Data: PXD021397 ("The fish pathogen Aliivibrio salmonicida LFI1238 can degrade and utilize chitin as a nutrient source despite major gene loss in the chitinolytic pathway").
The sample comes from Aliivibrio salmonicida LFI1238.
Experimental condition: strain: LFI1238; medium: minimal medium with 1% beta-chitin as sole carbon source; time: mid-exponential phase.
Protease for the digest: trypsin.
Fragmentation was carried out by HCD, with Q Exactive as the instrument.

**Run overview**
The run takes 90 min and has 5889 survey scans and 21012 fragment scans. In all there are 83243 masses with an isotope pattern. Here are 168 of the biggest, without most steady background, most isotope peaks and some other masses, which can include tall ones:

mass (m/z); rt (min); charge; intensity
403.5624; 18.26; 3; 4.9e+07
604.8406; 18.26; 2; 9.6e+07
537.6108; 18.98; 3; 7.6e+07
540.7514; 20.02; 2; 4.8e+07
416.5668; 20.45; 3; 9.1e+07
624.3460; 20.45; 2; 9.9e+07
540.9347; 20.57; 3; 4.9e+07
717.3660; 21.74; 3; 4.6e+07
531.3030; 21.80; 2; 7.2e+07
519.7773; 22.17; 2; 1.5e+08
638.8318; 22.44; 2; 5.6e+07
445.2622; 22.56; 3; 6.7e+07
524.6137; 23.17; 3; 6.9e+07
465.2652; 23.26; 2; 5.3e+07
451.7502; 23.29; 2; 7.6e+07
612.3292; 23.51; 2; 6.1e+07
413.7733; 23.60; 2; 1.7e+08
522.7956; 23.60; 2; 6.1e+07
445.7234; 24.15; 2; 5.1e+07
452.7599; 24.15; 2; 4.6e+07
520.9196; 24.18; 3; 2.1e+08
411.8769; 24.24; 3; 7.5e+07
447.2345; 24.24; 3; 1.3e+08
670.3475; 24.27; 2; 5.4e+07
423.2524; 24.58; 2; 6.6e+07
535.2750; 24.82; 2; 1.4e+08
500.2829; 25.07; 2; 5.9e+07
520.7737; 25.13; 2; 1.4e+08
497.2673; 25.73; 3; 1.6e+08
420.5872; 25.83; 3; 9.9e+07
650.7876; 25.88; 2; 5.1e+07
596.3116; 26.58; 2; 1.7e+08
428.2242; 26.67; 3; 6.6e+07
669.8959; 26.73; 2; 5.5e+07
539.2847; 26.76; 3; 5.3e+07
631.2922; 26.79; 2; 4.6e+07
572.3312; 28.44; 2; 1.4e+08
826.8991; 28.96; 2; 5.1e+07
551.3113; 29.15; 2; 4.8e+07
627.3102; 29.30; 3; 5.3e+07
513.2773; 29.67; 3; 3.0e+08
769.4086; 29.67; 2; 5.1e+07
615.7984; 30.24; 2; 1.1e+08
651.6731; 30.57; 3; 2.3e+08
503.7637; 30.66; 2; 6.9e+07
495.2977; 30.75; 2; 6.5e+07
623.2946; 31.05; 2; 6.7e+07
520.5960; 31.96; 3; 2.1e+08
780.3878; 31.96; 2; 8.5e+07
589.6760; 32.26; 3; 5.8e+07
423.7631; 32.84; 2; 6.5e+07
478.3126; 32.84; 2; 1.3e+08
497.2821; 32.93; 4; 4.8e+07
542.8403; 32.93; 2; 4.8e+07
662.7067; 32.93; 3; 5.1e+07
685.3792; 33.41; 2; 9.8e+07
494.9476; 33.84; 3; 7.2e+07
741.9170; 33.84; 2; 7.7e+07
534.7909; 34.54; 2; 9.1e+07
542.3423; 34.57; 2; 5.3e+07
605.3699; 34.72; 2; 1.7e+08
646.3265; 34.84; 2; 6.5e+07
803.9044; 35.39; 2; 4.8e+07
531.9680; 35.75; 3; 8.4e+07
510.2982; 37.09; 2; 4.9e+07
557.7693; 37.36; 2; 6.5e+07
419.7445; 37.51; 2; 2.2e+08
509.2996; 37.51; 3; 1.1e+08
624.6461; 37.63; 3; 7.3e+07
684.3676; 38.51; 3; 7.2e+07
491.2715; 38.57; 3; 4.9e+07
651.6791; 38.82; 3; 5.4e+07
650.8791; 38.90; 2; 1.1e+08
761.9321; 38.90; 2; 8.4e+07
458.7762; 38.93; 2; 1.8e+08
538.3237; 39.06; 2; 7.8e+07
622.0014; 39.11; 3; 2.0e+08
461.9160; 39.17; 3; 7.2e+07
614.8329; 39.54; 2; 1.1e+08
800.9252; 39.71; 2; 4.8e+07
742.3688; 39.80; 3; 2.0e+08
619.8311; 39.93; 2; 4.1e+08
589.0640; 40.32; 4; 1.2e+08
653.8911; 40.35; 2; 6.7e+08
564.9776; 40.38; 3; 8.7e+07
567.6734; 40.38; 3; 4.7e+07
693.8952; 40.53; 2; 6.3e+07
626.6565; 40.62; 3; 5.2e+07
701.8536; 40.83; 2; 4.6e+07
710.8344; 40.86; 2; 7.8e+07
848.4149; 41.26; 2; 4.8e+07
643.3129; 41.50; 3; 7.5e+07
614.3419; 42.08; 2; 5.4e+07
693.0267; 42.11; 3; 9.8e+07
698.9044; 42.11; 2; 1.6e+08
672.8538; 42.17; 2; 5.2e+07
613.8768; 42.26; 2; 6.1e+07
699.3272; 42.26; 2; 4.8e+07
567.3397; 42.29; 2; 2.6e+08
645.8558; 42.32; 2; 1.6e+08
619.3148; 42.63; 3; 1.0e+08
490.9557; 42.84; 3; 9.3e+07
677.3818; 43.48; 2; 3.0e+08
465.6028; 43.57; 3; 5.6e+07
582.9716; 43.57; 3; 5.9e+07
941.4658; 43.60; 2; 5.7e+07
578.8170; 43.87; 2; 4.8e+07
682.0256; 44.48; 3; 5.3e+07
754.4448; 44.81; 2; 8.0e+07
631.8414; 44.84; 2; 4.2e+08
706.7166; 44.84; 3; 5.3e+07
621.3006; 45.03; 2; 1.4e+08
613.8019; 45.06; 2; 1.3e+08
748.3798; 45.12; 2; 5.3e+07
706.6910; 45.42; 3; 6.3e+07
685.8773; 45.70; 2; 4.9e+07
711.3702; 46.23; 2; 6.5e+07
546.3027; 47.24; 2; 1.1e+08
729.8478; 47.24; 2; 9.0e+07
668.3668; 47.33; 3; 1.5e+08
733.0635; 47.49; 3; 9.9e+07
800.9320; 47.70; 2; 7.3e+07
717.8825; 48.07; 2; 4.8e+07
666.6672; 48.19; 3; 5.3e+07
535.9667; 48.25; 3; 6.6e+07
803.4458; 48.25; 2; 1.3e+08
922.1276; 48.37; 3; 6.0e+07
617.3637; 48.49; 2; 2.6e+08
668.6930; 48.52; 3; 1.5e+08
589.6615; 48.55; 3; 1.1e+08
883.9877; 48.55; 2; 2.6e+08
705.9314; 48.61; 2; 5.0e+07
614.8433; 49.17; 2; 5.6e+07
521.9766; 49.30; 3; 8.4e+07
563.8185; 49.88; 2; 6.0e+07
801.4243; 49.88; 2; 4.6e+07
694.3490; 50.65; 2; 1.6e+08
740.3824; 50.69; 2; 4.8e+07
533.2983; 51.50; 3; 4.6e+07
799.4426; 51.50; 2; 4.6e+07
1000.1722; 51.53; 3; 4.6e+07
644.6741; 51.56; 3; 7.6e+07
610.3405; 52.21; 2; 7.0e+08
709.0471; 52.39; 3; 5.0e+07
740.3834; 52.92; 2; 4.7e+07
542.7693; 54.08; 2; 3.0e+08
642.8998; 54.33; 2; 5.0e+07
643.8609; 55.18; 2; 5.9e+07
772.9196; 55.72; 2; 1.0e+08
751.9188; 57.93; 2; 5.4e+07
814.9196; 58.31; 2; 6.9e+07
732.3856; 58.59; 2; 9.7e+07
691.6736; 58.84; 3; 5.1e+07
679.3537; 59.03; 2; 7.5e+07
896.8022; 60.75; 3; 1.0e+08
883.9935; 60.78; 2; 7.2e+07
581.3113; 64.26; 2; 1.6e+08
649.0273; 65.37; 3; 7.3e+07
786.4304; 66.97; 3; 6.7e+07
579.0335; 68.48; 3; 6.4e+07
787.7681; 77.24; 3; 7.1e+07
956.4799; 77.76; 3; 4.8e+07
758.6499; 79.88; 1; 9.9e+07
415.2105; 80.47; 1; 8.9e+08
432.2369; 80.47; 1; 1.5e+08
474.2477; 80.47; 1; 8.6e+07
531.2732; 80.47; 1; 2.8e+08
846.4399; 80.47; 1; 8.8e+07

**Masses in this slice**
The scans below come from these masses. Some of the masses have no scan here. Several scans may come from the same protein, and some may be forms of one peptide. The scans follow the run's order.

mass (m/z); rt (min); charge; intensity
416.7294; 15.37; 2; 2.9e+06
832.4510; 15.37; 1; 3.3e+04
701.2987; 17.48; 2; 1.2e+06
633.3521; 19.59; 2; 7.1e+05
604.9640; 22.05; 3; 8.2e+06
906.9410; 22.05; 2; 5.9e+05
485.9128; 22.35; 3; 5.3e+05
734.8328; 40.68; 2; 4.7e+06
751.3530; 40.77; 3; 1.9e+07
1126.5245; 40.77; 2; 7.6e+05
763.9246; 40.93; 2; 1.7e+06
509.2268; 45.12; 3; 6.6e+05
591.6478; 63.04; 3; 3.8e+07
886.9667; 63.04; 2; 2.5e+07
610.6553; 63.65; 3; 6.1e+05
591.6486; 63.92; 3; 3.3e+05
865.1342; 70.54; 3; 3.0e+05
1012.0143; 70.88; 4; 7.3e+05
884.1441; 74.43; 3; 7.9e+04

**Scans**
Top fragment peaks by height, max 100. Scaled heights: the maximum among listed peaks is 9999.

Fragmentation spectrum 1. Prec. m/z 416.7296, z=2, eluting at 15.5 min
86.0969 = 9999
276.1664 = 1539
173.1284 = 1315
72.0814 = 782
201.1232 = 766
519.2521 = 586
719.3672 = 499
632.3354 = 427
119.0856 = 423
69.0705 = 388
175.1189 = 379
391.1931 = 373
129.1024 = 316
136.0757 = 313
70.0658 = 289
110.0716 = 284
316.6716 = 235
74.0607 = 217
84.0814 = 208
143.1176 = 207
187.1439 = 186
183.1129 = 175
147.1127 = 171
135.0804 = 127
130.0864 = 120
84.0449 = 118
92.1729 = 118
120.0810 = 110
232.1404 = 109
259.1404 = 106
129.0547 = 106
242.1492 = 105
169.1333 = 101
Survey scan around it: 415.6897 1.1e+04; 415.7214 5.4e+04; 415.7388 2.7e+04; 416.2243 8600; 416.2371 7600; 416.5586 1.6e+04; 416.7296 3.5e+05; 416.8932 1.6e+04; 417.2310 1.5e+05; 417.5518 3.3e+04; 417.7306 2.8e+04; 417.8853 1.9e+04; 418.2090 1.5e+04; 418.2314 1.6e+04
Sequence: ISIQDTR [99%]
Ions assigned:
| m/z | ion |
|---|---|
| 86.0969 | imm. L/I |
| 276.1664 | y(2) |
| 173.1284 | a(2) |
| 201.1232 | b(2) |
| 519.2521 | y(4) |
| 719.3672 | y(6) |
| 632.3354 | y(5) |
| 175.1189 | y(1) |
| 391.1931 | y(3) |
| 316.6716 | y(5)^2 |
| 74.0607 | imm. T |
| 183.1129 | b(2)-18 |
| 84.0449 | imm. Q-17 |
| 259.1404 | y(2)-17 |
| 242.1492 | internal IQ |

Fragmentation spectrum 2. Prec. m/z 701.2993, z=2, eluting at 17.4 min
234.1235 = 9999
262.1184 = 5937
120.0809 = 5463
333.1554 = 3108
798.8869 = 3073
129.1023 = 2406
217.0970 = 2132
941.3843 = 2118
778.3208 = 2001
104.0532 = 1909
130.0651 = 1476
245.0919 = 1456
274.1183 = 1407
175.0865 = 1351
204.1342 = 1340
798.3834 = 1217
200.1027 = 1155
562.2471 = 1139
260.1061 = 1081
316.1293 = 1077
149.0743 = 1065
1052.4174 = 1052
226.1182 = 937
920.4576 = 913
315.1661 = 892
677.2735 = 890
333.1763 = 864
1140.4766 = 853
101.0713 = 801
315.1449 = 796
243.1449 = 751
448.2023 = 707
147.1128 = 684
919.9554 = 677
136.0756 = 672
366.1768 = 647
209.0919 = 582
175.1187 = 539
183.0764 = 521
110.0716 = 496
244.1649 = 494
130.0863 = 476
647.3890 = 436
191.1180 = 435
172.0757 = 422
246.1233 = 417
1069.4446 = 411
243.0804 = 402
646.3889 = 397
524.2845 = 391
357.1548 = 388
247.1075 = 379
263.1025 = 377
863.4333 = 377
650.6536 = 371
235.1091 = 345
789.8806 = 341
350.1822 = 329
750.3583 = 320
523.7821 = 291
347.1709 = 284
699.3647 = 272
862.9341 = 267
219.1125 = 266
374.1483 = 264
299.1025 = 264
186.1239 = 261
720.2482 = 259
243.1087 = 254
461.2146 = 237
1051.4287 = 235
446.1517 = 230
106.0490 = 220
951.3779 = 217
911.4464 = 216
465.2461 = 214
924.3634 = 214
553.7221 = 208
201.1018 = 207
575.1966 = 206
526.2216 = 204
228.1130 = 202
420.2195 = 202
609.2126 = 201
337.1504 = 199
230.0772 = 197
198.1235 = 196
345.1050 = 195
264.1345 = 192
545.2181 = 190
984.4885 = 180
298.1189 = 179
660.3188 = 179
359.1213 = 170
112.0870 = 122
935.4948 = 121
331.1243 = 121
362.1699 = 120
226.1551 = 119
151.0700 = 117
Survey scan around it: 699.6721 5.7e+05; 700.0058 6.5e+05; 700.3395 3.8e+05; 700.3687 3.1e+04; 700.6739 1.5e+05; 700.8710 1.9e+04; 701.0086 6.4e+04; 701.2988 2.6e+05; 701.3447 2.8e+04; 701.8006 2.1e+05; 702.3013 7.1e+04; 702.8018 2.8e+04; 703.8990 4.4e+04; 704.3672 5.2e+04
Sequence: NFAQYTDNDEGK [99%]
Ions assigned:
| m/z | ion |
|---|---|
| 234.1235 | a(2) |
| 262.1184 | b(2) |
| 120.0809 | imm. F |
| 333.1554 | b(3) |
| 129.1023 | y(1)-18 |
| 941.3843 | y(8) |
| 778.3208 | y(7) |
| 245.0919 | b(2)-17 |
| 204.1342 | y(2) |
| 200.1027 | internal AQ |
| 562.2471 | y(5) |
| 316.1293 | b(3)-17 |
| 1052.4174 | y(9)-17 |
| 315.1661 | y(3)-18 |
| 677.2735 | y(6) |
| 333.1763 | y(3) |
| 1140.4766 | y(10) |
| 101.0713 | imm. Q |
| 315.1449 | b(3)-18 |
| 448.2023 | y(4) |
| 147.1128 | y(1) |
| 136.0756 | imm. Y |
| 130.0863 | y(1)-17 |
| 191.1180 | internal FA-28 |
| 1069.4446 | y(9) |
| 347.1709 | internal FAQ |
| 219.1125 | internal FA |
| 186.1239 | y(2)-18 |
| 461.2146 | b(4) |
| 446.1517 | internal TDND |
| 924.3634 | y(8)-17 |
| 526.2216 | y(9)-18^2 |
| 230.0772 | internal DN |
| 345.1050 | internal DND |
| 545.2181 | y(5)-17 |
| 359.1213 | internal NDE |
| 331.1243 | internal TDN |

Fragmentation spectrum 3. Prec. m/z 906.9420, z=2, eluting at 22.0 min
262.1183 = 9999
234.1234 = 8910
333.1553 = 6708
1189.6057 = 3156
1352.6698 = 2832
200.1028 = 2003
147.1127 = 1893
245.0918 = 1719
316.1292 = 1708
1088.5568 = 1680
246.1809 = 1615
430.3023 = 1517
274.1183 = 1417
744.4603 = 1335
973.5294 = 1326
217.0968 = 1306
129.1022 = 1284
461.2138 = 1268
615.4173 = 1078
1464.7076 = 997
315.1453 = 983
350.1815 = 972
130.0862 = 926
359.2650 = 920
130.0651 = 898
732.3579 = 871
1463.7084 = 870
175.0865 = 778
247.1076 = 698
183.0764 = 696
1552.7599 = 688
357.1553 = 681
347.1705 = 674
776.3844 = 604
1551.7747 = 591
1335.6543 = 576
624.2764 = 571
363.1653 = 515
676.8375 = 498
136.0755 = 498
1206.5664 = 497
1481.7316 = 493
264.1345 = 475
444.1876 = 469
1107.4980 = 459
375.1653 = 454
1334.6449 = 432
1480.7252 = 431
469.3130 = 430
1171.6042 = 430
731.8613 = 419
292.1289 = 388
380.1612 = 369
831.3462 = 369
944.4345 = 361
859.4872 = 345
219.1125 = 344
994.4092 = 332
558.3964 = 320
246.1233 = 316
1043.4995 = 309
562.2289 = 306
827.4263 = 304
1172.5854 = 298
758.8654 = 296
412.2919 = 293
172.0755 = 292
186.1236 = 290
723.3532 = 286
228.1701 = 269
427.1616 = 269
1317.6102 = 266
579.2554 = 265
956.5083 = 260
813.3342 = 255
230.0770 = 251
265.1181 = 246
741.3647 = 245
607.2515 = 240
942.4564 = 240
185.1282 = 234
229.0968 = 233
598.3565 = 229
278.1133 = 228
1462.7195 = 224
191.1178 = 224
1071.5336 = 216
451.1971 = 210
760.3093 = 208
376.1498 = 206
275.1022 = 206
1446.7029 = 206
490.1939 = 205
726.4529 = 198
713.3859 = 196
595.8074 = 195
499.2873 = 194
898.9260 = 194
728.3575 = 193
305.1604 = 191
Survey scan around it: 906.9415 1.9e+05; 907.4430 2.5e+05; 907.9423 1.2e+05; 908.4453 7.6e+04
Relative to scan 2, this peptide measures about 411.29 Da heavier. The peaks in common include that scan's b(2), b(3), b(4) and y(1). Shifted by that mass: that scan's y(2) to 615.4173 (y(6) here), y(3) to 744.4603 (y(7) here), y(4) to 859.4872 (y(8) here), y(5) to 973.5294 (y(9) here), y(6) to 1088.5568 (y(10) here).
Sequence: NFAQYTDNDEGKALVK [99%]
Ions assigned:
| m/z | ion |
|---|---|
| 262.1183 | b(2) |
| 234.1234 | a(2) |
| 333.1553 | b(3) |
| 1189.6057 | y(11) |
| 1352.6698 | y(12) |
| 200.1028 | internal AQ |
| 147.1127 | y(1) |
| 245.0918 | b(2)-17 |
| 316.1292 | b(3)-17 |
| 1088.5568 | y(10) |
| 246.1809 | y(2) |
| 430.3023 | y(4) |
| 744.4603 | y(7) |
| 973.5294 | y(9) |
| 129.1022 | y(1)-18 |
| 461.2138 | b(4) |
| 615.4173 | y(6) |
| 1464.7076 | y(13)-17 M+1 |
| 315.1453 | b(3)-18 |
| 130.0862 | y(1)-17 |
| 359.2650 | y(3) |
| 732.3579 | y(13)-17^2 |
| 1463.7084 | y(13)-17 |
| 247.1076 | internal YT-18 |
| 347.1705 | internal FAQ |
| 776.3844 | y(14)^2 |
| 1551.7747 | y(14) |
| 1335.6543 | y(12)-18 M+1 |
| 624.2764 | b(5) |
| 363.1653 | internal AQY |
| 676.8375 | y(12)^2 |
| 136.0755 | imm. Y |
| 1481.7316 | y(13) M+1 |
| 264.1345 | internal QY-28 |
| 444.1876 | b(4)-17 |
| 1334.6449 | y(12)-18 |
| 1480.7252 | y(13) |
| 1171.6042 | y(11)-18 |
| 731.8613 | y(13)-18^2 |
| 292.1289 | internal QY |
| 859.4872 | y(8) |
| 219.1125 | internal FA |
| 558.3964 | y(5) |
| 1172.5854 | y(11)-17 |
| 412.2919 | y(4)-18 |
| 186.1236 | internal GK |
| 228.1701 | y(2)-18 |
| 956.5083 | y(9)-17 |
| 230.0770 | internal DN |
| 265.1181 | internal YT |
| 607.2515 | b(5)-17 |
| 185.1282 | internal AL |
| 1462.7195 | y(13)-18 |
| 191.1178 | internal FA-28 |
| 1071.5336 | y(10)-17 |
| 726.4529 | y(7)-18 |
| 305.1604 | a(3) |

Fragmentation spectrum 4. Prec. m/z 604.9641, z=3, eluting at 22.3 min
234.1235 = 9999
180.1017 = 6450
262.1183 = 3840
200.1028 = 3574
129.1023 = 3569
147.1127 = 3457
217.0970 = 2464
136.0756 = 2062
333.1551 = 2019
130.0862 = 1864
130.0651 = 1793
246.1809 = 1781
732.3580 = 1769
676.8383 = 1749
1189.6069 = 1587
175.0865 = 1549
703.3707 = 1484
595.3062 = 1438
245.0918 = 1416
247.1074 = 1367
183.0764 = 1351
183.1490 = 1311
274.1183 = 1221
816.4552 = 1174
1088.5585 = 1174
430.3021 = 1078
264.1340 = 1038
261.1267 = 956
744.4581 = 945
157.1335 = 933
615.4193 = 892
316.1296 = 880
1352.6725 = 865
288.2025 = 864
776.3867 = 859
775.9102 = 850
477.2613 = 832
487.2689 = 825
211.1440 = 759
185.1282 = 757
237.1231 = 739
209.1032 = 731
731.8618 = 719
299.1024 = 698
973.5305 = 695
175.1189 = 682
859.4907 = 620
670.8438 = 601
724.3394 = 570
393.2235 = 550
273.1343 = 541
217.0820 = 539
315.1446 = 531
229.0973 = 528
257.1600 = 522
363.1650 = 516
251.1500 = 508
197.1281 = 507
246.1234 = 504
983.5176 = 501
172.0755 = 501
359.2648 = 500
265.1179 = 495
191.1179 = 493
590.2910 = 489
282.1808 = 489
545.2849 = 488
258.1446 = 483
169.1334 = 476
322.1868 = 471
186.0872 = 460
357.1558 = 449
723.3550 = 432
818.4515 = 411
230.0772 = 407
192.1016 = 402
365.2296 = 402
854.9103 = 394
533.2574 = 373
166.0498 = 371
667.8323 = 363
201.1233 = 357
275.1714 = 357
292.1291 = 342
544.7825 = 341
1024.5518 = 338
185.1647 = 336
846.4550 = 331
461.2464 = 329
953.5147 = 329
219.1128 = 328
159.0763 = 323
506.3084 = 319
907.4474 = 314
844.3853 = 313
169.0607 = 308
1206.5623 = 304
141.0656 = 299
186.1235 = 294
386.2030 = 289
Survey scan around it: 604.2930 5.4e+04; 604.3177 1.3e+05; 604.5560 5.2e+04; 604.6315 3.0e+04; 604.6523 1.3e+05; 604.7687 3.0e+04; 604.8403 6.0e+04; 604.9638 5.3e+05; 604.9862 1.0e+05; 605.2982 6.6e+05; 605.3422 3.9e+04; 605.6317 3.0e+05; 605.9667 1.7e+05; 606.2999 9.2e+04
Same neutral mass as scan 3, at another charge and at about the same time. Shared peaks include scan 3's y(7), y(8), y(9), y(10), y(11), y(12), y(12)^2 and y(14)^2.
Sequence: NFAQYTDNDEGKALVK [99%]
Ions assigned:
| m/z | ion |
|---|---|
| 234.1235 | a(2) |
| 262.1183 | b(2) |
| 200.1028 | internal AQ |
| 129.1023 | y(1)-18 |
| 147.1127 | y(1) |
| 136.0756 | imm. Y |
| 333.1551 | b(3) |
| 130.0862 | y(1)-17 |
| 246.1809 | y(2) |
| 732.3580 | y(13)-17^2 |
| 676.8383 | y(12)^2 |
| 1189.6069 | y(11) |
| 595.3062 | y(11)^2 |
| 245.0918 | b(2)-17 |
| 247.1074 | internal YT-18 |
| 1088.5585 | y(10) |
| 430.3021 | y(4) |
| 264.1340 | internal QY-28 |
| 744.4581 | y(7) |
| 157.1335 | internal AL-28 |
| 615.4193 | y(6) |
| 316.1296 | b(3)-17 |
| 1352.6725 | y(12) |
| 776.3867 | y(14)^2 |
| 487.2689 | y(9)^2 |
| 185.1282 | internal AL |
| 237.1231 | internal YT-28 |
| 731.8618 | y(13)-18^2 |
| 973.5305 | y(9) |
| 859.4907 | y(8) |
| 217.0820 | internal TD |
| 315.1446 | b(3)-18 |
| 257.1600 | internal GKA |
| 363.1650 | internal AQY |
| 359.2648 | y(3) |
| 265.1179 | internal YT |
| 191.1179 | internal FA-28 |
| 230.0772 | internal DN |
| 667.8323 | y(12)-18^2 |
| 292.1291 | internal QY |
| 544.7825 | y(10)^2 |
| 219.1128 | internal FA |
| 186.1235 | internal GK |
| 386.2030 | internal EGKA |

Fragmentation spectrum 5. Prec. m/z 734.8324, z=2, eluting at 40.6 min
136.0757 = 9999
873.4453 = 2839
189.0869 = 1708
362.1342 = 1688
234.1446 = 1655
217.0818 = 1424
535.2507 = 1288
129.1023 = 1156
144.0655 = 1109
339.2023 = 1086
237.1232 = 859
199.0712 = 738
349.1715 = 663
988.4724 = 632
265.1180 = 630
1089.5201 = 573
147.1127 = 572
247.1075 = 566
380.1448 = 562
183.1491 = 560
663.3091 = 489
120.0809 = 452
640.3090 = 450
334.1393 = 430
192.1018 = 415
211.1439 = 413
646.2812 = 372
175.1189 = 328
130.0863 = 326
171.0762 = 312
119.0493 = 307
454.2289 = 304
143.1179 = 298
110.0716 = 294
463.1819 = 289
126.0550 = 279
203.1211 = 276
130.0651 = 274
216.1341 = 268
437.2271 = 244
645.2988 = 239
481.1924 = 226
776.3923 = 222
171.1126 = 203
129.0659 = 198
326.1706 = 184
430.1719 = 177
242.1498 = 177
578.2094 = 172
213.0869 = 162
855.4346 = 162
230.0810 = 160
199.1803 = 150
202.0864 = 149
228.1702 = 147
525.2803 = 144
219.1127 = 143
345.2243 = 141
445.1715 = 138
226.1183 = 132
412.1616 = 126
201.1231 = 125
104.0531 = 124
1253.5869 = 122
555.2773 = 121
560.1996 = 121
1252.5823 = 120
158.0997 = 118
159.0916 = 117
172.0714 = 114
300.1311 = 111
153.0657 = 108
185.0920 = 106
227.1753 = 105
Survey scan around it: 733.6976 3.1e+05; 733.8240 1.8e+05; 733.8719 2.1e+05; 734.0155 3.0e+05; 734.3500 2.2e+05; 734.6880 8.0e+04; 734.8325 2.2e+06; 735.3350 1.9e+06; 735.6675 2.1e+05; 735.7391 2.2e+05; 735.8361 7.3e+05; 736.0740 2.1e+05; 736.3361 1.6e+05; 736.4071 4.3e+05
Sequence: DTYTDPLQWDSK [99%]
Ions assigned:
| m/z | ion |
|---|---|
| 136.0757 | imm. Y |
| 873.4453 | y(7) |
| 189.0869 | a(2) |
| 362.1342 | b(3)-18 |
| 234.1446 | y(2) |
| 217.0818 | b(2) |
| 535.2507 | y(4) |
| 129.1023 | y(1)-18 |
| 339.2023 | internal PLQ |
| 237.1232 | internal TY-28 |
| 199.0712 | b(2)-18 |
| 349.1715 | y(3) |
| 988.4724 | y(8) |
| 265.1180 | internal TY |
| 1089.5201 | y(9) |
| 147.1127 | y(1) |
| 247.1075 | internal TY-18 |
| 380.1448 | b(3) |
| 183.1491 | internal PL-28 |
| 663.3091 | y(5) |
| 640.3090 | internal PLQWD |
| 211.1439 | internal PL |
| 646.2812 | y(5)-17 |
| 130.0863 | y(1)-17 |
| 454.2289 | internal DPLQ |
| 463.1819 | b(4)-18 |
| 216.1341 | y(2)-18 |
| 437.2271 | y(7)^2 |
| 645.2988 | y(5)-18 |
| 481.1924 | b(4) |
| 776.3923 | y(6) |
| 326.1706 | internal DPL |
| 430.1719 | internal QWD |
| 242.1498 | internal LQ |
| 578.2094 | b(5)-18 |
| 213.0869 | internal DP |
| 855.4346 | y(7)-18 |
| 525.2803 | internal PLQW |
| 1253.5869 | y(10) M+1 |
| 1252.5823 | y(10) |
| 159.0916 | imm. W |
| 185.0920 | internal DP-28 |

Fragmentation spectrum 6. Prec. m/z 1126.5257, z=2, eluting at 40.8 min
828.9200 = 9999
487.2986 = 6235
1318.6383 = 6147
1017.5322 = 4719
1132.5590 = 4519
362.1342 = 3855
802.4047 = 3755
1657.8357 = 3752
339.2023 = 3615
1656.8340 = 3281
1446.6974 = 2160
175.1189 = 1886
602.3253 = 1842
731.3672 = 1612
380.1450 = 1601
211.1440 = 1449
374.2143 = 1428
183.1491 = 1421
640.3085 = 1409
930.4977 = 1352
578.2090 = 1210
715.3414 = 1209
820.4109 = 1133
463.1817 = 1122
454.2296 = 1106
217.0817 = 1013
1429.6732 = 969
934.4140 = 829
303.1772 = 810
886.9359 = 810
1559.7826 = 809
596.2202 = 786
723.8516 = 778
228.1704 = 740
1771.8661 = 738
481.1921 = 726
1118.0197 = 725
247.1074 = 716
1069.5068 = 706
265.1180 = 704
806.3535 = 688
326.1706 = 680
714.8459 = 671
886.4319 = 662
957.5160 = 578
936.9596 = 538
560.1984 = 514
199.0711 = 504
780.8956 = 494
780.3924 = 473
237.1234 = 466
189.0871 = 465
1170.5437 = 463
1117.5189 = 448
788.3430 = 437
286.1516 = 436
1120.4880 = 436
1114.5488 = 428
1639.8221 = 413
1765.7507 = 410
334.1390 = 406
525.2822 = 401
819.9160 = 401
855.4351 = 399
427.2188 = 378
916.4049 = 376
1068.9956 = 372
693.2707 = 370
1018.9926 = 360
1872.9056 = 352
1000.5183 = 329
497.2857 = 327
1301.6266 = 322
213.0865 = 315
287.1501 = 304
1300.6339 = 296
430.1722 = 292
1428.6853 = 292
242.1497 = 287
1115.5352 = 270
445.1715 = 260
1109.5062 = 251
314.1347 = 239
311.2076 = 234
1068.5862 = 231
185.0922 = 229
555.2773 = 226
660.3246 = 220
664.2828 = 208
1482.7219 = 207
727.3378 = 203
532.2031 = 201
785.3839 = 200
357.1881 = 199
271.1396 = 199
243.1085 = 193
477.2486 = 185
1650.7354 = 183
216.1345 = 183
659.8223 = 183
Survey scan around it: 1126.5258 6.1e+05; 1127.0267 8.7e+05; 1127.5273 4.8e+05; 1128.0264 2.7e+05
Relative to scan 5, this peptide measures about 783.39 Da heavier. The peaks in common include scan 5's b(2), b(3) and b(4). Moved by the same mass: scan 5's y(1) to 930.4977 (y(8) here), y(2) to 1017.5322 (y(9) here), y(3) to 1132.5590 (y(10) here), y(4) to 1318.6383 (y(11) here), y(5) to 1446.6974 (y(12) here).
Sequence: DTYTDPLQWDSKAEDLAQR [99%]
Ions assigned:
| m/z | ion |
|---|---|
| 828.9200 | y(14)^2 |
| 487.2986 | y(4) |
| 1318.6383 | y(11) |
| 1017.5322 | y(9) |
| 1132.5590 | y(10) |
| 362.1342 | b(3)-18 |
| 802.4047 | y(7) |
| 1657.8357 | y(14) M+1 |
| 339.2023 | internal PLQ |
| 1656.8340 | y(14) |
| 1446.6974 | y(12) |
| 175.1189 | y(1) |
| 602.3253 | y(5) |
| 731.3672 | y(6) |
| 380.1450 | b(3) |
| 211.1440 | internal PL |
| 374.2143 | y(3) |
| 183.1491 | internal PL-28 |
| 640.3085 | internal PLQWD |
| 930.4977 | y(8) |
| 578.2090 | b(5)-18 |
| 715.3414 | y(12)-17^2 |
| 820.4109 | y(14)-17^2 |
| 463.1817 | b(4)-18 |
| 454.2296 | internal DPLQ |
| 217.0817 | b(2) |
| 1429.6732 | y(12)-17 |
| 934.4140 | b(8) |
| 303.1772 | y(2) |
| 886.9359 | y(15)^2 M+1 |
| 1559.7826 | y(13) |
| 596.2202 | b(5) |
| 723.8516 | y(12)^2 |
| 1771.8661 | y(15) |
| 481.1921 | b(4) |
| 1118.0197 | p-17^2 |
| 247.1074 | internal TY-18 |
| 265.1180 | internal TY |
| 806.3535 | b(7) |
| 326.1706 | internal DPL |
| 714.8459 | y(12)-18^2 |
| 886.4319 | y(15)^2 |
| 936.9596 | y(16)^2 |
| 199.0711 | b(2)-18 |
| 780.8956 | y(13)^2 M+1 |
| 780.3924 | y(13)^2 |
| 237.1234 | internal TY-28 |
| 189.0871 | a(2) |
| 1117.5189 | p-18^2 |
| 788.3430 | b(7)-18 |
| 286.1516 | y(2)-17 |
| 1120.4880 | b(9) |
| 1114.5488 | y(10)-18 |
| 1765.7507 | b(15) |
| 525.2822 | internal PLQW |
| 819.9160 | y(14)-18^2 |
| 427.2188 | internal TDPL |
| 916.4049 | b(8)-18 |
| 693.2707 | b(6) |
| 1872.9056 | y(16) |
| 1301.6266 | y(11)-18 M+1 |
| 213.0865 | internal DP |
| 1300.6339 | y(11)-18 |
| 430.1722 | internal QWD |
| 1428.6853 | y(12)-18 |
| 242.1497 | internal LQ |
| 1115.5352 | y(10)-17 |
| 314.1347 | internal TDP |
| 185.0922 | internal DP-28 |
| 660.3246 | y(11)^2 M+1 |
| 727.3378 | internal PLQWDS |
| 785.3839 | y(7)-17 |
| 357.1881 | y(3)-17 |
| 1650.7354 | b(14) |
| 216.1345 | internal SK |
| 659.8223 | y(11)^2 |

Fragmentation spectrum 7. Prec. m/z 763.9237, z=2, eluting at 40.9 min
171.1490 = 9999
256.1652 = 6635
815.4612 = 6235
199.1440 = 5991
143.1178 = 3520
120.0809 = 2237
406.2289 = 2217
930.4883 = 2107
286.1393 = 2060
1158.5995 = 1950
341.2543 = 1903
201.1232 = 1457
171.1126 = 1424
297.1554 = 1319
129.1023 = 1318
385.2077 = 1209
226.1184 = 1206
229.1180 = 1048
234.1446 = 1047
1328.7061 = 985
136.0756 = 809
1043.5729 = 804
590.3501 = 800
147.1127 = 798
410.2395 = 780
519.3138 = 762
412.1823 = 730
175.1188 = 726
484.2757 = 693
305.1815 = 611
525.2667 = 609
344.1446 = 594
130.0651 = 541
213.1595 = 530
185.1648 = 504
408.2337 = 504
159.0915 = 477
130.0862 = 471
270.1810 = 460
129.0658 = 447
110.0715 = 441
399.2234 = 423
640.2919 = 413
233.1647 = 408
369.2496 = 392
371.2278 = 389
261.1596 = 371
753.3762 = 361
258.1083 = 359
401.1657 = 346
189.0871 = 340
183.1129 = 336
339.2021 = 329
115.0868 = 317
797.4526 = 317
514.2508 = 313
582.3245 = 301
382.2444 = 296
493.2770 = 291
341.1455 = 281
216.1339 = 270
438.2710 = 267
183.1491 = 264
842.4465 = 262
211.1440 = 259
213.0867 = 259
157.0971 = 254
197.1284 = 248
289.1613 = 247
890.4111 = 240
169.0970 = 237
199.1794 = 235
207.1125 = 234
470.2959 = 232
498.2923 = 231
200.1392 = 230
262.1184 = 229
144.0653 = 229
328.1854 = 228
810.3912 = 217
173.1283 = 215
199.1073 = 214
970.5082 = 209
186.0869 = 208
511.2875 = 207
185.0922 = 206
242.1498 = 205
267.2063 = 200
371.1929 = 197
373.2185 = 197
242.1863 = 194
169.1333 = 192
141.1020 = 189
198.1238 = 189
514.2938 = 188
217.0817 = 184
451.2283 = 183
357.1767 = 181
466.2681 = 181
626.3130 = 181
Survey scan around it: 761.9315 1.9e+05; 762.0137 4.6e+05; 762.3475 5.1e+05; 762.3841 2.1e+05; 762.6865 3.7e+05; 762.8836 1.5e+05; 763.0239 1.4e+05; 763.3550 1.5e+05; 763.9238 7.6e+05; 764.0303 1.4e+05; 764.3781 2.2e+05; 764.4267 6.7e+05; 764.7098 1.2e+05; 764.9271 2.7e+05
Sequence: VVGIDIDPQAITASK [99%]
Ions assigned:
| m/z | ion |
|---|---|
| 171.1490 | a(2) |
| 256.1652 | b(3) |
| 815.4612 | y(8) |
| 199.1440 | b(2) |
| 143.1178 | internal GI-28 |
| 406.2289 | y(4) |
| 930.4883 | y(9) |
| 286.1393 | internal GID |
| 1158.5995 | y(11) |
| 341.2543 | a(4) |
| 201.1232 | internal ID-28 |
| 171.1126 | internal GI |
| 297.1554 | internal PQA |
| 129.1023 | y(1)-18 |
| 385.2077 | internal VGID |
| 226.1184 | internal PQ |
| 229.1180 | internal ID |
| 234.1446 | y(2) |
| 1328.7061 | y(13) |
| 1043.5729 | y(10) |
| 590.3501 | y(6) |
| 147.1127 | y(1) |
| 410.2395 | internal PQAI |
| 519.3138 | y(5) |
| 412.1823 | internal DPQA |
| 484.2757 | b(5) |
| 305.1815 | y(3) |
| 344.1446 | internal DID |
| 408.2337 | y(8)^2 |
| 130.0862 | y(1)-17 |
| 270.1810 | internal VGI |
| 399.2234 | internal GIDI |
| 369.2496 | b(4) |
| 797.4526 | y(8)-18 |
| 582.3245 | internal PQAITA |
| 341.1455 | internal DPQ |
| 216.1339 | y(2)-18 |
| 213.0867 | internal DP |
| 157.0971 | internal VG |
| 511.2875 | internal PQAIT |
| 185.0922 | internal DP-28 |
| 198.1238 | internal PQ-28 |
| 466.2681 | b(5)-18 |

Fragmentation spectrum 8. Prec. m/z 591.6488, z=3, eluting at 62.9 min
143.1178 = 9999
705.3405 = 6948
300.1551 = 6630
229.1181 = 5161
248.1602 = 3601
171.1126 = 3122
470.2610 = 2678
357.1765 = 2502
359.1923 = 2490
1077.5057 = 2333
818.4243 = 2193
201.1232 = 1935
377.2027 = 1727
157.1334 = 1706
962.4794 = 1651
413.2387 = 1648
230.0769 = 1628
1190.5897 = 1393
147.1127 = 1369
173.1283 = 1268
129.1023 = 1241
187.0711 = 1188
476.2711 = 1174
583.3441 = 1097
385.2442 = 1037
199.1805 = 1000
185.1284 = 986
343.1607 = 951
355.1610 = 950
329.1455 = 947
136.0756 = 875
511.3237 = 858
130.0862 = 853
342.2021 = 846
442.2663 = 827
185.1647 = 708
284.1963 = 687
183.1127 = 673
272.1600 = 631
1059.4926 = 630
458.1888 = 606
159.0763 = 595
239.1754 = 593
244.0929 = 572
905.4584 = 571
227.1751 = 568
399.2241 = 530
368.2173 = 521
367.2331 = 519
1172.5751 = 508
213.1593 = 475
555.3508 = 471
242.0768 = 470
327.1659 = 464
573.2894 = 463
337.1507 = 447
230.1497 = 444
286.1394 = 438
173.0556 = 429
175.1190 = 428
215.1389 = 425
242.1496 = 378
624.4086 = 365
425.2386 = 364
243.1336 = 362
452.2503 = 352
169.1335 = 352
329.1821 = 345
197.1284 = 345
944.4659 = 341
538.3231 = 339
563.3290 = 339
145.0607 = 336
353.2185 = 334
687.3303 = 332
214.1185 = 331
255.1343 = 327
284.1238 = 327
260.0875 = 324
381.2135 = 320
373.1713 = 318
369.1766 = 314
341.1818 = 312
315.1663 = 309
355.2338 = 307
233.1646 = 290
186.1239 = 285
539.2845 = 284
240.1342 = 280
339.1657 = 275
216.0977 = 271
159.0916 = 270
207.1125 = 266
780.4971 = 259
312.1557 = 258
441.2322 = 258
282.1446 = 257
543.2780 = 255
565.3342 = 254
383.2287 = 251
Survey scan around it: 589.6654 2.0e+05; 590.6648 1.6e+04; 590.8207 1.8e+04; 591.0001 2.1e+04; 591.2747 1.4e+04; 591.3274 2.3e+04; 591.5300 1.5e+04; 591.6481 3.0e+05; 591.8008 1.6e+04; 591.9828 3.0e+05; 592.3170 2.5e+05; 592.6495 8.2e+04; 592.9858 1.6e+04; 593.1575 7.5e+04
Sequence: GIIDAILDGSIDNVETK [99%]
Ions assigned:
| m/z | ion |
|---|---|
| 143.1178 | a(2) |
| 705.3405 | y(6) |
| 300.1551 | internal IDA |
| 229.1181 | internal ID |
| 248.1602 | y(2) |
| 171.1126 | b(2) |
| 470.2610 | b(5) |
| 359.1923 | y(3)-18 |
| 1077.5057 | y(10) |
| 818.4243 | y(7) |
| 201.1232 | internal SI |
| 377.2027 | y(3) |
| 157.1334 | internal AI-28 |
| 962.4794 | y(9) |
| 413.2387 | internal IIDA |
| 230.0769 | internal DN |
| 1190.5897 | y(11) |
| 147.1127 | y(1) |
| 173.1283 | internal SI-28 |
| 129.1023 | y(1)-18 |
| 187.0711 | internal DA |
| 476.2711 | y(4) |
| 583.3441 | b(6) |
| 199.1805 | internal II-28 |
| 185.1284 | internal AI |
| 343.1607 | internal IDN |
| 329.1455 | internal DNV |
| 130.0862 | y(1)-17 |
| 342.2021 | internal IID |
| 442.2663 | a(5) |
| 284.1963 | b(3) |
| 183.1127 | internal SI-18 |
| 1059.4926 | y(10)-18 |
| 458.1888 | internal DNVE |
| 159.0763 | internal DA-28 |
| 905.4584 | y(8) |
| 227.1751 | internal II |
| 399.2241 | b(4) |
| 1172.5751 | y(11)-18 |
| 555.3508 | a(6) |
| 242.0768 | internal DGS-18 |
| 573.2894 | y(5)-17 |
| 230.1497 | y(2)-18 |
| 286.1394 | internal LDG |
| 173.0556 | internal DG |
| 452.2503 | b(5)-18 |
| 944.4659 | y(9)-18 |
| 145.0607 | internal GS |
| 687.3303 | y(6)-18 |
| 214.1185 | internal NV |
| 260.0875 | internal DGS |
| 381.2135 | b(4)-18 |
| 373.1713 | internal LDGS |
| 186.1239 | internal NV-28 |
| 565.3342 | b(6)-18 |

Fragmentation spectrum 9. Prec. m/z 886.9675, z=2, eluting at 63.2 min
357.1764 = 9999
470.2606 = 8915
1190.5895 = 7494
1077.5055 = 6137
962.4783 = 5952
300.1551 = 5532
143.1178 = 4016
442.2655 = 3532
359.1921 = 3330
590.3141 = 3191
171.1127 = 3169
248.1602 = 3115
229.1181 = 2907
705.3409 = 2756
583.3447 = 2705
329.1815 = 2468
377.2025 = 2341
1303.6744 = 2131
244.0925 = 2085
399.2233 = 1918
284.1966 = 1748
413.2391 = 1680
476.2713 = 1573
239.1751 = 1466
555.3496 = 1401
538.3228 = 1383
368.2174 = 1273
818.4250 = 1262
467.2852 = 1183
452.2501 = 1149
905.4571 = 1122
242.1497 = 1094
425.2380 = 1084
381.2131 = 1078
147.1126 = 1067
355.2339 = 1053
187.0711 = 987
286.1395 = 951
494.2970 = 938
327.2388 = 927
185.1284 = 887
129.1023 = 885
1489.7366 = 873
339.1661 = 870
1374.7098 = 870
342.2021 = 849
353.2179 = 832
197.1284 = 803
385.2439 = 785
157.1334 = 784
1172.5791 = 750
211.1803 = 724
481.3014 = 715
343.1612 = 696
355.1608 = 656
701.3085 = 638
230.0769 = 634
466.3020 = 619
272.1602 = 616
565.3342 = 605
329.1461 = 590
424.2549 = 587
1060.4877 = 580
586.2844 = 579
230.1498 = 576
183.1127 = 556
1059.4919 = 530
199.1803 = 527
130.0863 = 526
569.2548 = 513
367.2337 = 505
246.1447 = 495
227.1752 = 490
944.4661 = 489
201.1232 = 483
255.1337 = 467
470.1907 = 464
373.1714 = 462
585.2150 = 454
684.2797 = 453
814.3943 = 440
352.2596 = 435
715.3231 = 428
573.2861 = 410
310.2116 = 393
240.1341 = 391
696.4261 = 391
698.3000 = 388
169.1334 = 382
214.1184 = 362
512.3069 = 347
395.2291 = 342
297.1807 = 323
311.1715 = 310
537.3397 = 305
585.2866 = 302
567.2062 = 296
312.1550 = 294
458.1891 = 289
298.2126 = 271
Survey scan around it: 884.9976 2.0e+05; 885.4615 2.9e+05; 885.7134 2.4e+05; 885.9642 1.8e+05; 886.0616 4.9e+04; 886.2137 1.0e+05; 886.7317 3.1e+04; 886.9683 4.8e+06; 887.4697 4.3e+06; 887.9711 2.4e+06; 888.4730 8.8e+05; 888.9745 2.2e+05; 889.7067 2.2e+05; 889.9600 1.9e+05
The same neutral mass as scan 8, at another charge and at about the same time. Shared peaks include scan 8's y(3), y(4), y(6), y(7), y(8), y(9), y(10) and y(11).
Sequence: GIIDAILDGSIDNVETK [99%]
Ions assigned:
| m/z | ion |
|---|---|
| 470.2606 | b(5) |
| 1190.5895 | y(11) |
| 1077.5055 | y(10) |
| 962.4783 | y(9) |
| 300.1551 | internal IDA |
| 143.1178 | a(2) |
| 442.2655 | a(5) |
| 359.1921 | y(3)-18 |
| 590.3141 | y(5) |
| 171.1127 | b(2) |
| 248.1602 | y(2) |
| 229.1181 | internal ID |
| 705.3409 | y(6) |
| 583.3447 | b(6) |
| 377.2025 | y(3) |
| 1303.6744 | y(12) |
| 399.2233 | b(4) |
| 284.1966 | b(3) |
| 413.2391 | internal IIDA |
| 476.2713 | y(4) |
| 555.3496 | a(6) |
| 818.4250 | y(7) |
| 452.2501 | b(5)-18 |
| 905.4571 | y(8) |
| 381.2131 | b(4)-18 |
| 147.1126 | y(1) |
| 187.0711 | internal DA |
| 286.1395 | internal LDG |
| 185.1284 | internal AI |
| 129.1023 | y(1)-18 |
| 1489.7366 | y(14) |
| 1374.7098 | y(13) |
| 342.2021 | internal IID |
| 157.1334 | internal AI-28 |
| 1172.5791 | y(11)-18 |
| 343.1612 | internal IDN |
| 230.0769 | internal DN |
| 565.3342 | b(6)-18 |
| 329.1461 | internal DNV |
| 1060.4877 | y(10)-17 |
| 230.1498 | y(2)-18 |
| 183.1127 | internal SI-18 |
| 1059.4919 | y(10)-18 |
| 199.1803 | internal II-28 |
| 130.0863 | y(1)-17 |
| 227.1752 | internal II |
| 944.4661 | y(9)-18 |
| 201.1232 | internal SI |
| 373.1714 | internal LDGS |
| 573.2861 | y(5)-17 |
| 696.4261 | b(7) |
| 214.1184 | internal NV |
| 458.1891 | internal DNVE |
| 298.2126 | internal AIL |

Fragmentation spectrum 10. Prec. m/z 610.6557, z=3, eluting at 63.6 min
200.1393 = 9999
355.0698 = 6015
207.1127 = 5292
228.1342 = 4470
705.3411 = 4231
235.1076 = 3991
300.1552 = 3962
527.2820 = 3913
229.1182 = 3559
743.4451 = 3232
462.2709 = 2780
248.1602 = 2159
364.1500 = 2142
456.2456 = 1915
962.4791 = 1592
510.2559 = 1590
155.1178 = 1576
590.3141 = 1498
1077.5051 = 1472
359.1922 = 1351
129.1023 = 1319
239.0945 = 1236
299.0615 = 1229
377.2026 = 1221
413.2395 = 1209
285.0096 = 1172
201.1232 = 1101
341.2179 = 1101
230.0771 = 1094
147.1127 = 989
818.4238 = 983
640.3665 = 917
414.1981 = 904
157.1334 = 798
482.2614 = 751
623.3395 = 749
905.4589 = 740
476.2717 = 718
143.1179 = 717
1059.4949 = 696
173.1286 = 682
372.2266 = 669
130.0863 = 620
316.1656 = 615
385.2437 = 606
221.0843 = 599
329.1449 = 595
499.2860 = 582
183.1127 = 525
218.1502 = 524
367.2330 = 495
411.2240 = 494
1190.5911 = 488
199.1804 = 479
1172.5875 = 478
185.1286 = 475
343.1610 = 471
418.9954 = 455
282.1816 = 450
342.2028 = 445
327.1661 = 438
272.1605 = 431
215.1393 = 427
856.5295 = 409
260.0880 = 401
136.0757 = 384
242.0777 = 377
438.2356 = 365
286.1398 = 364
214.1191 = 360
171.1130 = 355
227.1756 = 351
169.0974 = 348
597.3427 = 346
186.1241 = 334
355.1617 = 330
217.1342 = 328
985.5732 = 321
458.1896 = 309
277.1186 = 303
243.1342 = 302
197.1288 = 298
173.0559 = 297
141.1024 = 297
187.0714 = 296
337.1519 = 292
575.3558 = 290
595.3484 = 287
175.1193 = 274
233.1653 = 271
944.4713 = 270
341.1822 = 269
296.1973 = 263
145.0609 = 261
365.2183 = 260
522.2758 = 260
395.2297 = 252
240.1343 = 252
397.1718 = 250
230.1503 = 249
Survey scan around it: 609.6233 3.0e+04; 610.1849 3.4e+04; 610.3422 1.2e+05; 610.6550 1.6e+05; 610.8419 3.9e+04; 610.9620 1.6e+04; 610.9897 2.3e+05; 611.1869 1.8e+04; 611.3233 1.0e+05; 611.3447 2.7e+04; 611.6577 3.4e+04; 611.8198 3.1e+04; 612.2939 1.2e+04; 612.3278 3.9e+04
Relative to scan 8, this peptide measures about 57.02 Da heavier. Recurring here: that scan's y(3), y(4), y(6), y(7), y(8), y(9), y(10) and y(11). Moved by the same mass: scan 8's b(2) to 228.1342, b(3) to 341.2179, b(4) to 456.2456, b(5) to 527.2820, b(6) to 640.3665.
Sequence: [Carbamidomethyl]-GIIDAILDGSIDNVETK [70%]
Ions assigned:
| m/z | ion |
|---|---|
| 200.1393 | a(2) |
| 228.1342 | b(2) |
| 705.3411 | y(6) |
| 300.1552 | internal IDA |
| 527.2820 | b(5) |
| 248.1602 | y(2) |
| 456.2456 | b(4) |
| 962.4791 | y(9) |
| 590.3141 | y(5) |
| 1077.5051 | y(10) |
| 359.1922 | y(3)-18 |
| 129.1023 | y(1)-18 |
| 377.2026 | y(3) |
| 413.2395 | internal IIDA |
| 341.2179 | b(3) |
| 147.1127 | y(1) |
| 818.4238 | y(7) |
| 640.3665 | b(6) |
| 905.4589 | y(8) |
| 476.2717 | y(4) |
| 1059.4949 | y(10)-18 |
| 130.0863 | y(1)-17 |
| 329.1449 | internal DNV |
| 499.2860 | a(5) |
| 1190.5911 | y(11) |
| 1172.5875 | y(11)-18 |
| 343.1610 | internal IDN |
| 342.2028 | internal IID |
| 260.0880 | internal DGS |
| 242.0777 | internal DGS-18 |
| 438.2356 | b(4)-18 |
| 286.1398 | internal LDG |
| 458.1896 | internal DNVE |
| 944.4713 | y(9)-18 |
| 230.1503 | y(2)-18 |

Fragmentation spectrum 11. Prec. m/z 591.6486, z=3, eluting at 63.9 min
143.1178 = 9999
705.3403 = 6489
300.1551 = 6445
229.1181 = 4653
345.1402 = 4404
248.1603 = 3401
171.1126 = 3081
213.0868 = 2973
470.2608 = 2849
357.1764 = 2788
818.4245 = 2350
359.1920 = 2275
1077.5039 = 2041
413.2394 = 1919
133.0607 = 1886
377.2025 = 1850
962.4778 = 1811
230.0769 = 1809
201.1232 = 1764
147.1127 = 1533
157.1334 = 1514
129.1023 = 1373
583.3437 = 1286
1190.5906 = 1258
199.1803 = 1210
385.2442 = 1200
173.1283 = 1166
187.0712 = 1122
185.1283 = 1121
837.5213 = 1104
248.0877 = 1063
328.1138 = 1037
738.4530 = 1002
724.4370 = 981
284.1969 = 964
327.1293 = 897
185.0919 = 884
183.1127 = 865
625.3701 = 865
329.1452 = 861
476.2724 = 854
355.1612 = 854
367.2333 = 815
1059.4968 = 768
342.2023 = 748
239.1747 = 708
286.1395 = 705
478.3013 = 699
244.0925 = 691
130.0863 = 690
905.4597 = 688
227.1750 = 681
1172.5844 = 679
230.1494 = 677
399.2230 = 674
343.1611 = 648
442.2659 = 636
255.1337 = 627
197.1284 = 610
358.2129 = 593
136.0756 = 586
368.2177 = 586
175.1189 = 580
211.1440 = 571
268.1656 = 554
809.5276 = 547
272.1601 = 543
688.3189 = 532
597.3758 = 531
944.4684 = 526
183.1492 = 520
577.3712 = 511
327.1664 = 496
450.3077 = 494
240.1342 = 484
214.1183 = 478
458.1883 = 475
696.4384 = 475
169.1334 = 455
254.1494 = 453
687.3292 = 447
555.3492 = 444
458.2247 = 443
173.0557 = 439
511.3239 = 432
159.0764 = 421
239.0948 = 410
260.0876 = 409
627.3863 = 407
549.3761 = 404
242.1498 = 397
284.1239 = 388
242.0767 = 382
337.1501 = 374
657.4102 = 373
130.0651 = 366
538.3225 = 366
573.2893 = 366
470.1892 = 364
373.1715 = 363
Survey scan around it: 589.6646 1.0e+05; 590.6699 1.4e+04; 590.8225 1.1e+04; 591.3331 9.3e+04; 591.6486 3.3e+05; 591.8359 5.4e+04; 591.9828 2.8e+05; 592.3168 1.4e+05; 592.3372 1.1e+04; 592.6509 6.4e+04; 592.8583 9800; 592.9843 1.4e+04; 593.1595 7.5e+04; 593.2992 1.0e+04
Same precursor as scan 8. The peaks in common include scan 8's y(3), y(4), y(6), y(7), y(8), y(9), y(10) and y(11).
Sequence: GIIDAILDGSIDNVETK [99%]
Ions assigned:
| m/z | ion |
|---|---|
| 143.1178 | a(2) |
| 705.3403 | y(6) |
| 300.1551 | internal IDA |
| 229.1181 | internal ID |
| 248.1603 | y(2) |
| 171.1126 | b(2) |
| 470.2608 | b(5) |
| 818.4245 | y(7) |
| 359.1920 | y(3)-18 |
| 1077.5039 | y(10) |
| 413.2394 | internal IIDA |
| 377.2025 | y(3) |
| 962.4778 | y(9) |
| 230.0769 | internal DN |
| 201.1232 | internal SI |
| 147.1127 | y(1) |
| 157.1334 | internal AI-28 |
| 129.1023 | y(1)-18 |
| 583.3437 | b(6) |
| 1190.5906 | y(11) |
| 199.1803 | internal II-28 |
| 173.1283 | internal SI-28 |
| 187.0712 | internal DA |
| 185.1283 | internal AI |
| 284.1969 | b(3) |
| 183.1127 | internal SI-18 |
| 329.1452 | internal DNV |
| 476.2724 | y(4) |
| 1059.4968 | y(10)-18 |
| 342.2023 | internal IID |
| 286.1395 | internal LDG |
| 130.0863 | y(1)-17 |
| 905.4597 | y(8) |
| 227.1750 | internal II |
| 1172.5844 | y(11)-18 |
| 230.1494 | y(2)-18 |
| 399.2230 | b(4) |
| 343.1611 | internal IDN |
| 442.2659 | a(5) |
| 688.3189 | y(6)-17 |
| 944.4684 | y(9)-18 |
| 214.1183 | internal NV |
| 458.1883 | internal DNVE |
| 687.3292 | y(6)-18 |
| 555.3492 | a(6) |
| 173.0557 | internal DG |
| 159.0764 | internal DA-28 |
| 260.0876 | internal DGS |
| 242.0767 | internal DGS-18 |
| 573.2893 | y(5)-17 |
| 373.1715 | internal LDGS |

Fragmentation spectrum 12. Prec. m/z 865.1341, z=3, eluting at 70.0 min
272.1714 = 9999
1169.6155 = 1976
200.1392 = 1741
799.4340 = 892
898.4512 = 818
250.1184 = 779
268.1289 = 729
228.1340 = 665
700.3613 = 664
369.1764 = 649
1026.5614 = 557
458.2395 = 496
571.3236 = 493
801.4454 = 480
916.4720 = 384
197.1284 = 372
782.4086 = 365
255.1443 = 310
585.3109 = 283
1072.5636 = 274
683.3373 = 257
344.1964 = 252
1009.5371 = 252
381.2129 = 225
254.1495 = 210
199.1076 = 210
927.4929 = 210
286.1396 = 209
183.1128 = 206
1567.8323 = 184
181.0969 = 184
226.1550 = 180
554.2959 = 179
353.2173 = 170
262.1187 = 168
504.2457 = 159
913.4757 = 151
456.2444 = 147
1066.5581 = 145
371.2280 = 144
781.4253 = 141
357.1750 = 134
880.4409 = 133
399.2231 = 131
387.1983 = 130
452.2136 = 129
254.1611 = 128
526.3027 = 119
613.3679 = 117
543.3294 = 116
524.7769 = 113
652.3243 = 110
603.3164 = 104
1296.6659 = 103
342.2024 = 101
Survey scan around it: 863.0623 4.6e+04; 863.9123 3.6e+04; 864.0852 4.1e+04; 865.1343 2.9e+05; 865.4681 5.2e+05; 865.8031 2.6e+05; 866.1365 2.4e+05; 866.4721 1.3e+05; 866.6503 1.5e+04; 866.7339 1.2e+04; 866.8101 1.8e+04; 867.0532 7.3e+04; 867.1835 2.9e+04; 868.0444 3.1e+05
Sequence: NIPVFNLEVPTSLPGVDTSILDPR [90%]
Ions assigned:
| m/z | ion |
|---|---|
| 272.1714 | y(2) |
| 1169.6155 | y(11) |
| 200.1392 | a(2) |
| 268.1289 | internal PTS-18 |
| 228.1340 | b(2) |
| 700.3613 | internal PVFNLE |
| 369.1764 | internal PGVD |
| 1026.5614 | b(9) |
| 458.2395 | internal PVFN |
| 571.3236 | b(5) |
| 801.4454 | y(7) |
| 916.4720 | y(8) |
| 197.1284 | internal PV |
| 255.1443 | y(2)-17 |
| 585.3109 | y(11)^2 |
| 1072.5636 | y(10) |
| 344.1964 | internal PVF |
| 1009.5371 | b(9)-17 |
| 254.1495 | internal PGV |
| 199.1076 | internal PT |
| 927.4929 | b(8) |
| 286.1396 | internal PTS |
| 1567.8323 | y(15) |
| 181.0969 | internal PT-18 |
| 554.2959 | b(5)-17 |
| 262.1187 | internal FN |
| 504.2457 | internal FNLE |
| 456.2444 | internal NLEV |
| 781.4253 | b(7)-17 |
| 357.1750 | internal NLE |
| 399.2231 | internal PTSL |
| 387.1983 | y(3) |
| 254.1611 | y(2)-18 |
| 613.3679 | y(5) |
| 543.3294 | a(5) |
| 342.2024 | internal LEV |

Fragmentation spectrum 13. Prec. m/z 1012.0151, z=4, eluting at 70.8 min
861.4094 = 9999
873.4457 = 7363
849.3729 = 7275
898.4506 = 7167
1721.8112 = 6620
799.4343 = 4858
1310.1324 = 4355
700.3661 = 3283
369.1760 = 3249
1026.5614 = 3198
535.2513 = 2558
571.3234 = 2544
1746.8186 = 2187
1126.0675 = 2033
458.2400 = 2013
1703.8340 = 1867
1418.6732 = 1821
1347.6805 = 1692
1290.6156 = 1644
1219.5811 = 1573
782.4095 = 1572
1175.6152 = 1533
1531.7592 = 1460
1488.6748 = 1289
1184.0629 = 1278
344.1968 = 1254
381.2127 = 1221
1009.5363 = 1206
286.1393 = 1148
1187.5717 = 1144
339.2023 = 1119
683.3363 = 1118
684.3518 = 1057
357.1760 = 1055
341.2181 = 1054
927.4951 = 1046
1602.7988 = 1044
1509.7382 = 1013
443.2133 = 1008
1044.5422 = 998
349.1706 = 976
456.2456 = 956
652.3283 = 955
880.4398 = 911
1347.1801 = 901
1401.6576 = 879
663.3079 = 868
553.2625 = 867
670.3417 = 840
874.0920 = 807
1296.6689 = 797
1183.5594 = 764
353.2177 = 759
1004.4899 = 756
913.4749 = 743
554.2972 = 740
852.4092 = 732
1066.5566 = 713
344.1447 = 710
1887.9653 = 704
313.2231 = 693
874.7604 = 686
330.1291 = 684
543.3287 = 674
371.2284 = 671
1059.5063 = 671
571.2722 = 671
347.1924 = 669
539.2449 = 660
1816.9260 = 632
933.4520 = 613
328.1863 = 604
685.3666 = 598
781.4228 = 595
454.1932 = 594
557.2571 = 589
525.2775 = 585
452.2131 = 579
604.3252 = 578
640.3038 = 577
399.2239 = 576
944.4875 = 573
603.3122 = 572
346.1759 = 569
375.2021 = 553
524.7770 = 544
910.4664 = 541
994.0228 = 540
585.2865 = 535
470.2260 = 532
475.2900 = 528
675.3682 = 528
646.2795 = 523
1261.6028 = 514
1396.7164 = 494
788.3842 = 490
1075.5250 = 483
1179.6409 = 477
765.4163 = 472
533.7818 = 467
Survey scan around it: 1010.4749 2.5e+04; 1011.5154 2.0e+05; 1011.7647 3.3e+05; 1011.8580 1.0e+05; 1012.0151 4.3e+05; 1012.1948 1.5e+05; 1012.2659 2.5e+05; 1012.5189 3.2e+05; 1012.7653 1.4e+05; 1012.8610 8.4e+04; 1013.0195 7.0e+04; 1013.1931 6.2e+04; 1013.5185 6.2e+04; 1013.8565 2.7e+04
Sequence: NIPVFNLEVPTSLPGVDTSILDPRDTYTDPLQWDSK picked at isotope +2 [90%]
Ions assigned:
| m/z | ion |
|---|---|
| 861.4094 | y(14)^2 |
| 873.4457 | y(7) |
| 1721.8112 | y(14) |
| 1310.1324 | y(23)^2 |
| 700.3661 | internal PVFNLE |
| 369.1760 | internal PGVD |
| 1026.5614 | b(9) |
| 535.2513 | y(4) |
| 571.3234 | b(5) |
| 458.2400 | internal PVFN |
| 1184.0629 | y(20)^2 M+1 |
| 344.1968 | internal PVF |
| 1009.5363 | b(9)-17 |
| 286.1393 | internal PTS |
| 339.2023 | internal PLQ |
| 357.1760 | internal NLE |
| 927.4951 | b(8) |
| 349.1706 | y(3) |
| 456.2456 | internal NLEV |
| 663.3079 | y(5) |
| 1183.5594 | y(20)^2 |
| 554.2972 | b(5)-17 |
| 852.4092 | y(14)-18^2 |
| 543.3287 | a(5) |
| 685.3666 | b(6) |
| 781.4228 | b(7)-17 |
| 557.2571 | internal PGVDTS |
| 525.2775 | internal PLQW |
| 640.3038 | internal PLQWD |
| 399.2239 | internal PTSL |
| 375.2021 | internal FNL |
| 910.4664 | b(8)-17 |
| 470.2260 | internal PGVDT |
| 646.2795 | y(5)-17 |
| 1261.6028 | y(22)^2 |
| 1075.5250 | y(18)^2 |

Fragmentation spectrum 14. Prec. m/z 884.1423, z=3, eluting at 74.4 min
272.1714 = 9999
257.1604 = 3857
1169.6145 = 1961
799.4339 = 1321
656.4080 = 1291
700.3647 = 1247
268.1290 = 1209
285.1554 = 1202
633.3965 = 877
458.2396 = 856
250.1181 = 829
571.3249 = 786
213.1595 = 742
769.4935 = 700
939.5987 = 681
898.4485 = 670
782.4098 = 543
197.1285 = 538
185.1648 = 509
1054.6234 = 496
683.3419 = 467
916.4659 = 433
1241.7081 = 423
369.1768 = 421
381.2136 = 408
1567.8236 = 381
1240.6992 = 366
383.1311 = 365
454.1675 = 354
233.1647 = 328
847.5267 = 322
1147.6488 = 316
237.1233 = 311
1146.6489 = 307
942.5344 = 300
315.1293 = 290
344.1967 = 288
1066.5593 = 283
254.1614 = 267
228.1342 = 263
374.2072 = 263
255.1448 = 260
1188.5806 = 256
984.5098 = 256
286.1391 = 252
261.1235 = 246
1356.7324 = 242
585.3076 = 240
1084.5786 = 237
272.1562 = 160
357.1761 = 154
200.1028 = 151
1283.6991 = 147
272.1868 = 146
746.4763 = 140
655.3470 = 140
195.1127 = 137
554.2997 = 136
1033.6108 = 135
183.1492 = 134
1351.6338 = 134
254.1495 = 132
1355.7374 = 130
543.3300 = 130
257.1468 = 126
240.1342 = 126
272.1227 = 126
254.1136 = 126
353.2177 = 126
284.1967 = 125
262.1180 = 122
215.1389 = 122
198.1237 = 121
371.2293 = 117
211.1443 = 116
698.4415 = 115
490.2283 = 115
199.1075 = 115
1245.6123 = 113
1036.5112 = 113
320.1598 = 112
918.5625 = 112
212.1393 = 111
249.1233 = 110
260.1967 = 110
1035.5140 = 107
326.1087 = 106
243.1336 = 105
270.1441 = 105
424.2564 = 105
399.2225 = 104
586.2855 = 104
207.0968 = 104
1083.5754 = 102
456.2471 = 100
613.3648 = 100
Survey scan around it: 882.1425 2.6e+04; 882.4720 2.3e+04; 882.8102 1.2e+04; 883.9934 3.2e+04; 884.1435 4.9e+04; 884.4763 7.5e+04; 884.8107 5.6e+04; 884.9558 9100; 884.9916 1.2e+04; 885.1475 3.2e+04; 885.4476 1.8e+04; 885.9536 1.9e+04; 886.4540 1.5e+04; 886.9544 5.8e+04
Sequence: not identified

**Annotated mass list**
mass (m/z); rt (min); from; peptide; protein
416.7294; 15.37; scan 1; ISIQDTR; pckA
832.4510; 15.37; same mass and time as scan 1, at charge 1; ISIQDTR; pckA
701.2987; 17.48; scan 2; NFAQYTDNDEGK; pckA
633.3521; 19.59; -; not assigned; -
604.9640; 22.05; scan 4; NFAQYTDNDEGKALVK; pckA
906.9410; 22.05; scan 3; NFAQYTDNDEGKALVK; pckA
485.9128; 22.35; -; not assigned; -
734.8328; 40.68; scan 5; DTYTDPLQWDSK; pckA
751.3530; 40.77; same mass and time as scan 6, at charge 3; DTYTDPLQWDSKAEDLAQR; pckA
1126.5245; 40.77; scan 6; DTYTDPLQWDSKAEDLAQR; pckA
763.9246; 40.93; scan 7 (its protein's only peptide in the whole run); VVGIDIDPQAITASK; prmA (rests on one peptide)
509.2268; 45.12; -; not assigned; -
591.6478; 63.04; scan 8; GIIDAILDGSIDNVETK; pckA
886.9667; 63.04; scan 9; GIIDAILDGSIDNVETK; pckA
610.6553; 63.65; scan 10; [Carbamidomethyl]-GIIDAILDGSIDNVETK (uncertain); pckA, if the peptide is right
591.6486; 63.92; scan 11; GIIDAILDGSIDNVETK; pckA
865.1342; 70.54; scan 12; NIPVFNLEVPTSLPGVDTSILDPR; pckA
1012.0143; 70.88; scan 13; NIPVFNLEVPTSLPGVDTSILDPRDTYTDPLQWDSK picked at isotope +2; pckA
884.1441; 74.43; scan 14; not assigned; -

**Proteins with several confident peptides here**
- Scans 1, 2, 3, 4, 5, 6, 8, 9, 11, 12 and 13: 8 peptides of Phosphoenolpyruvate carboxykinase (ATP) (pckA, B6EGP7). These scans cover residues 450-516 and 520-535 of its 541 residues. Scan 10 may belong here too.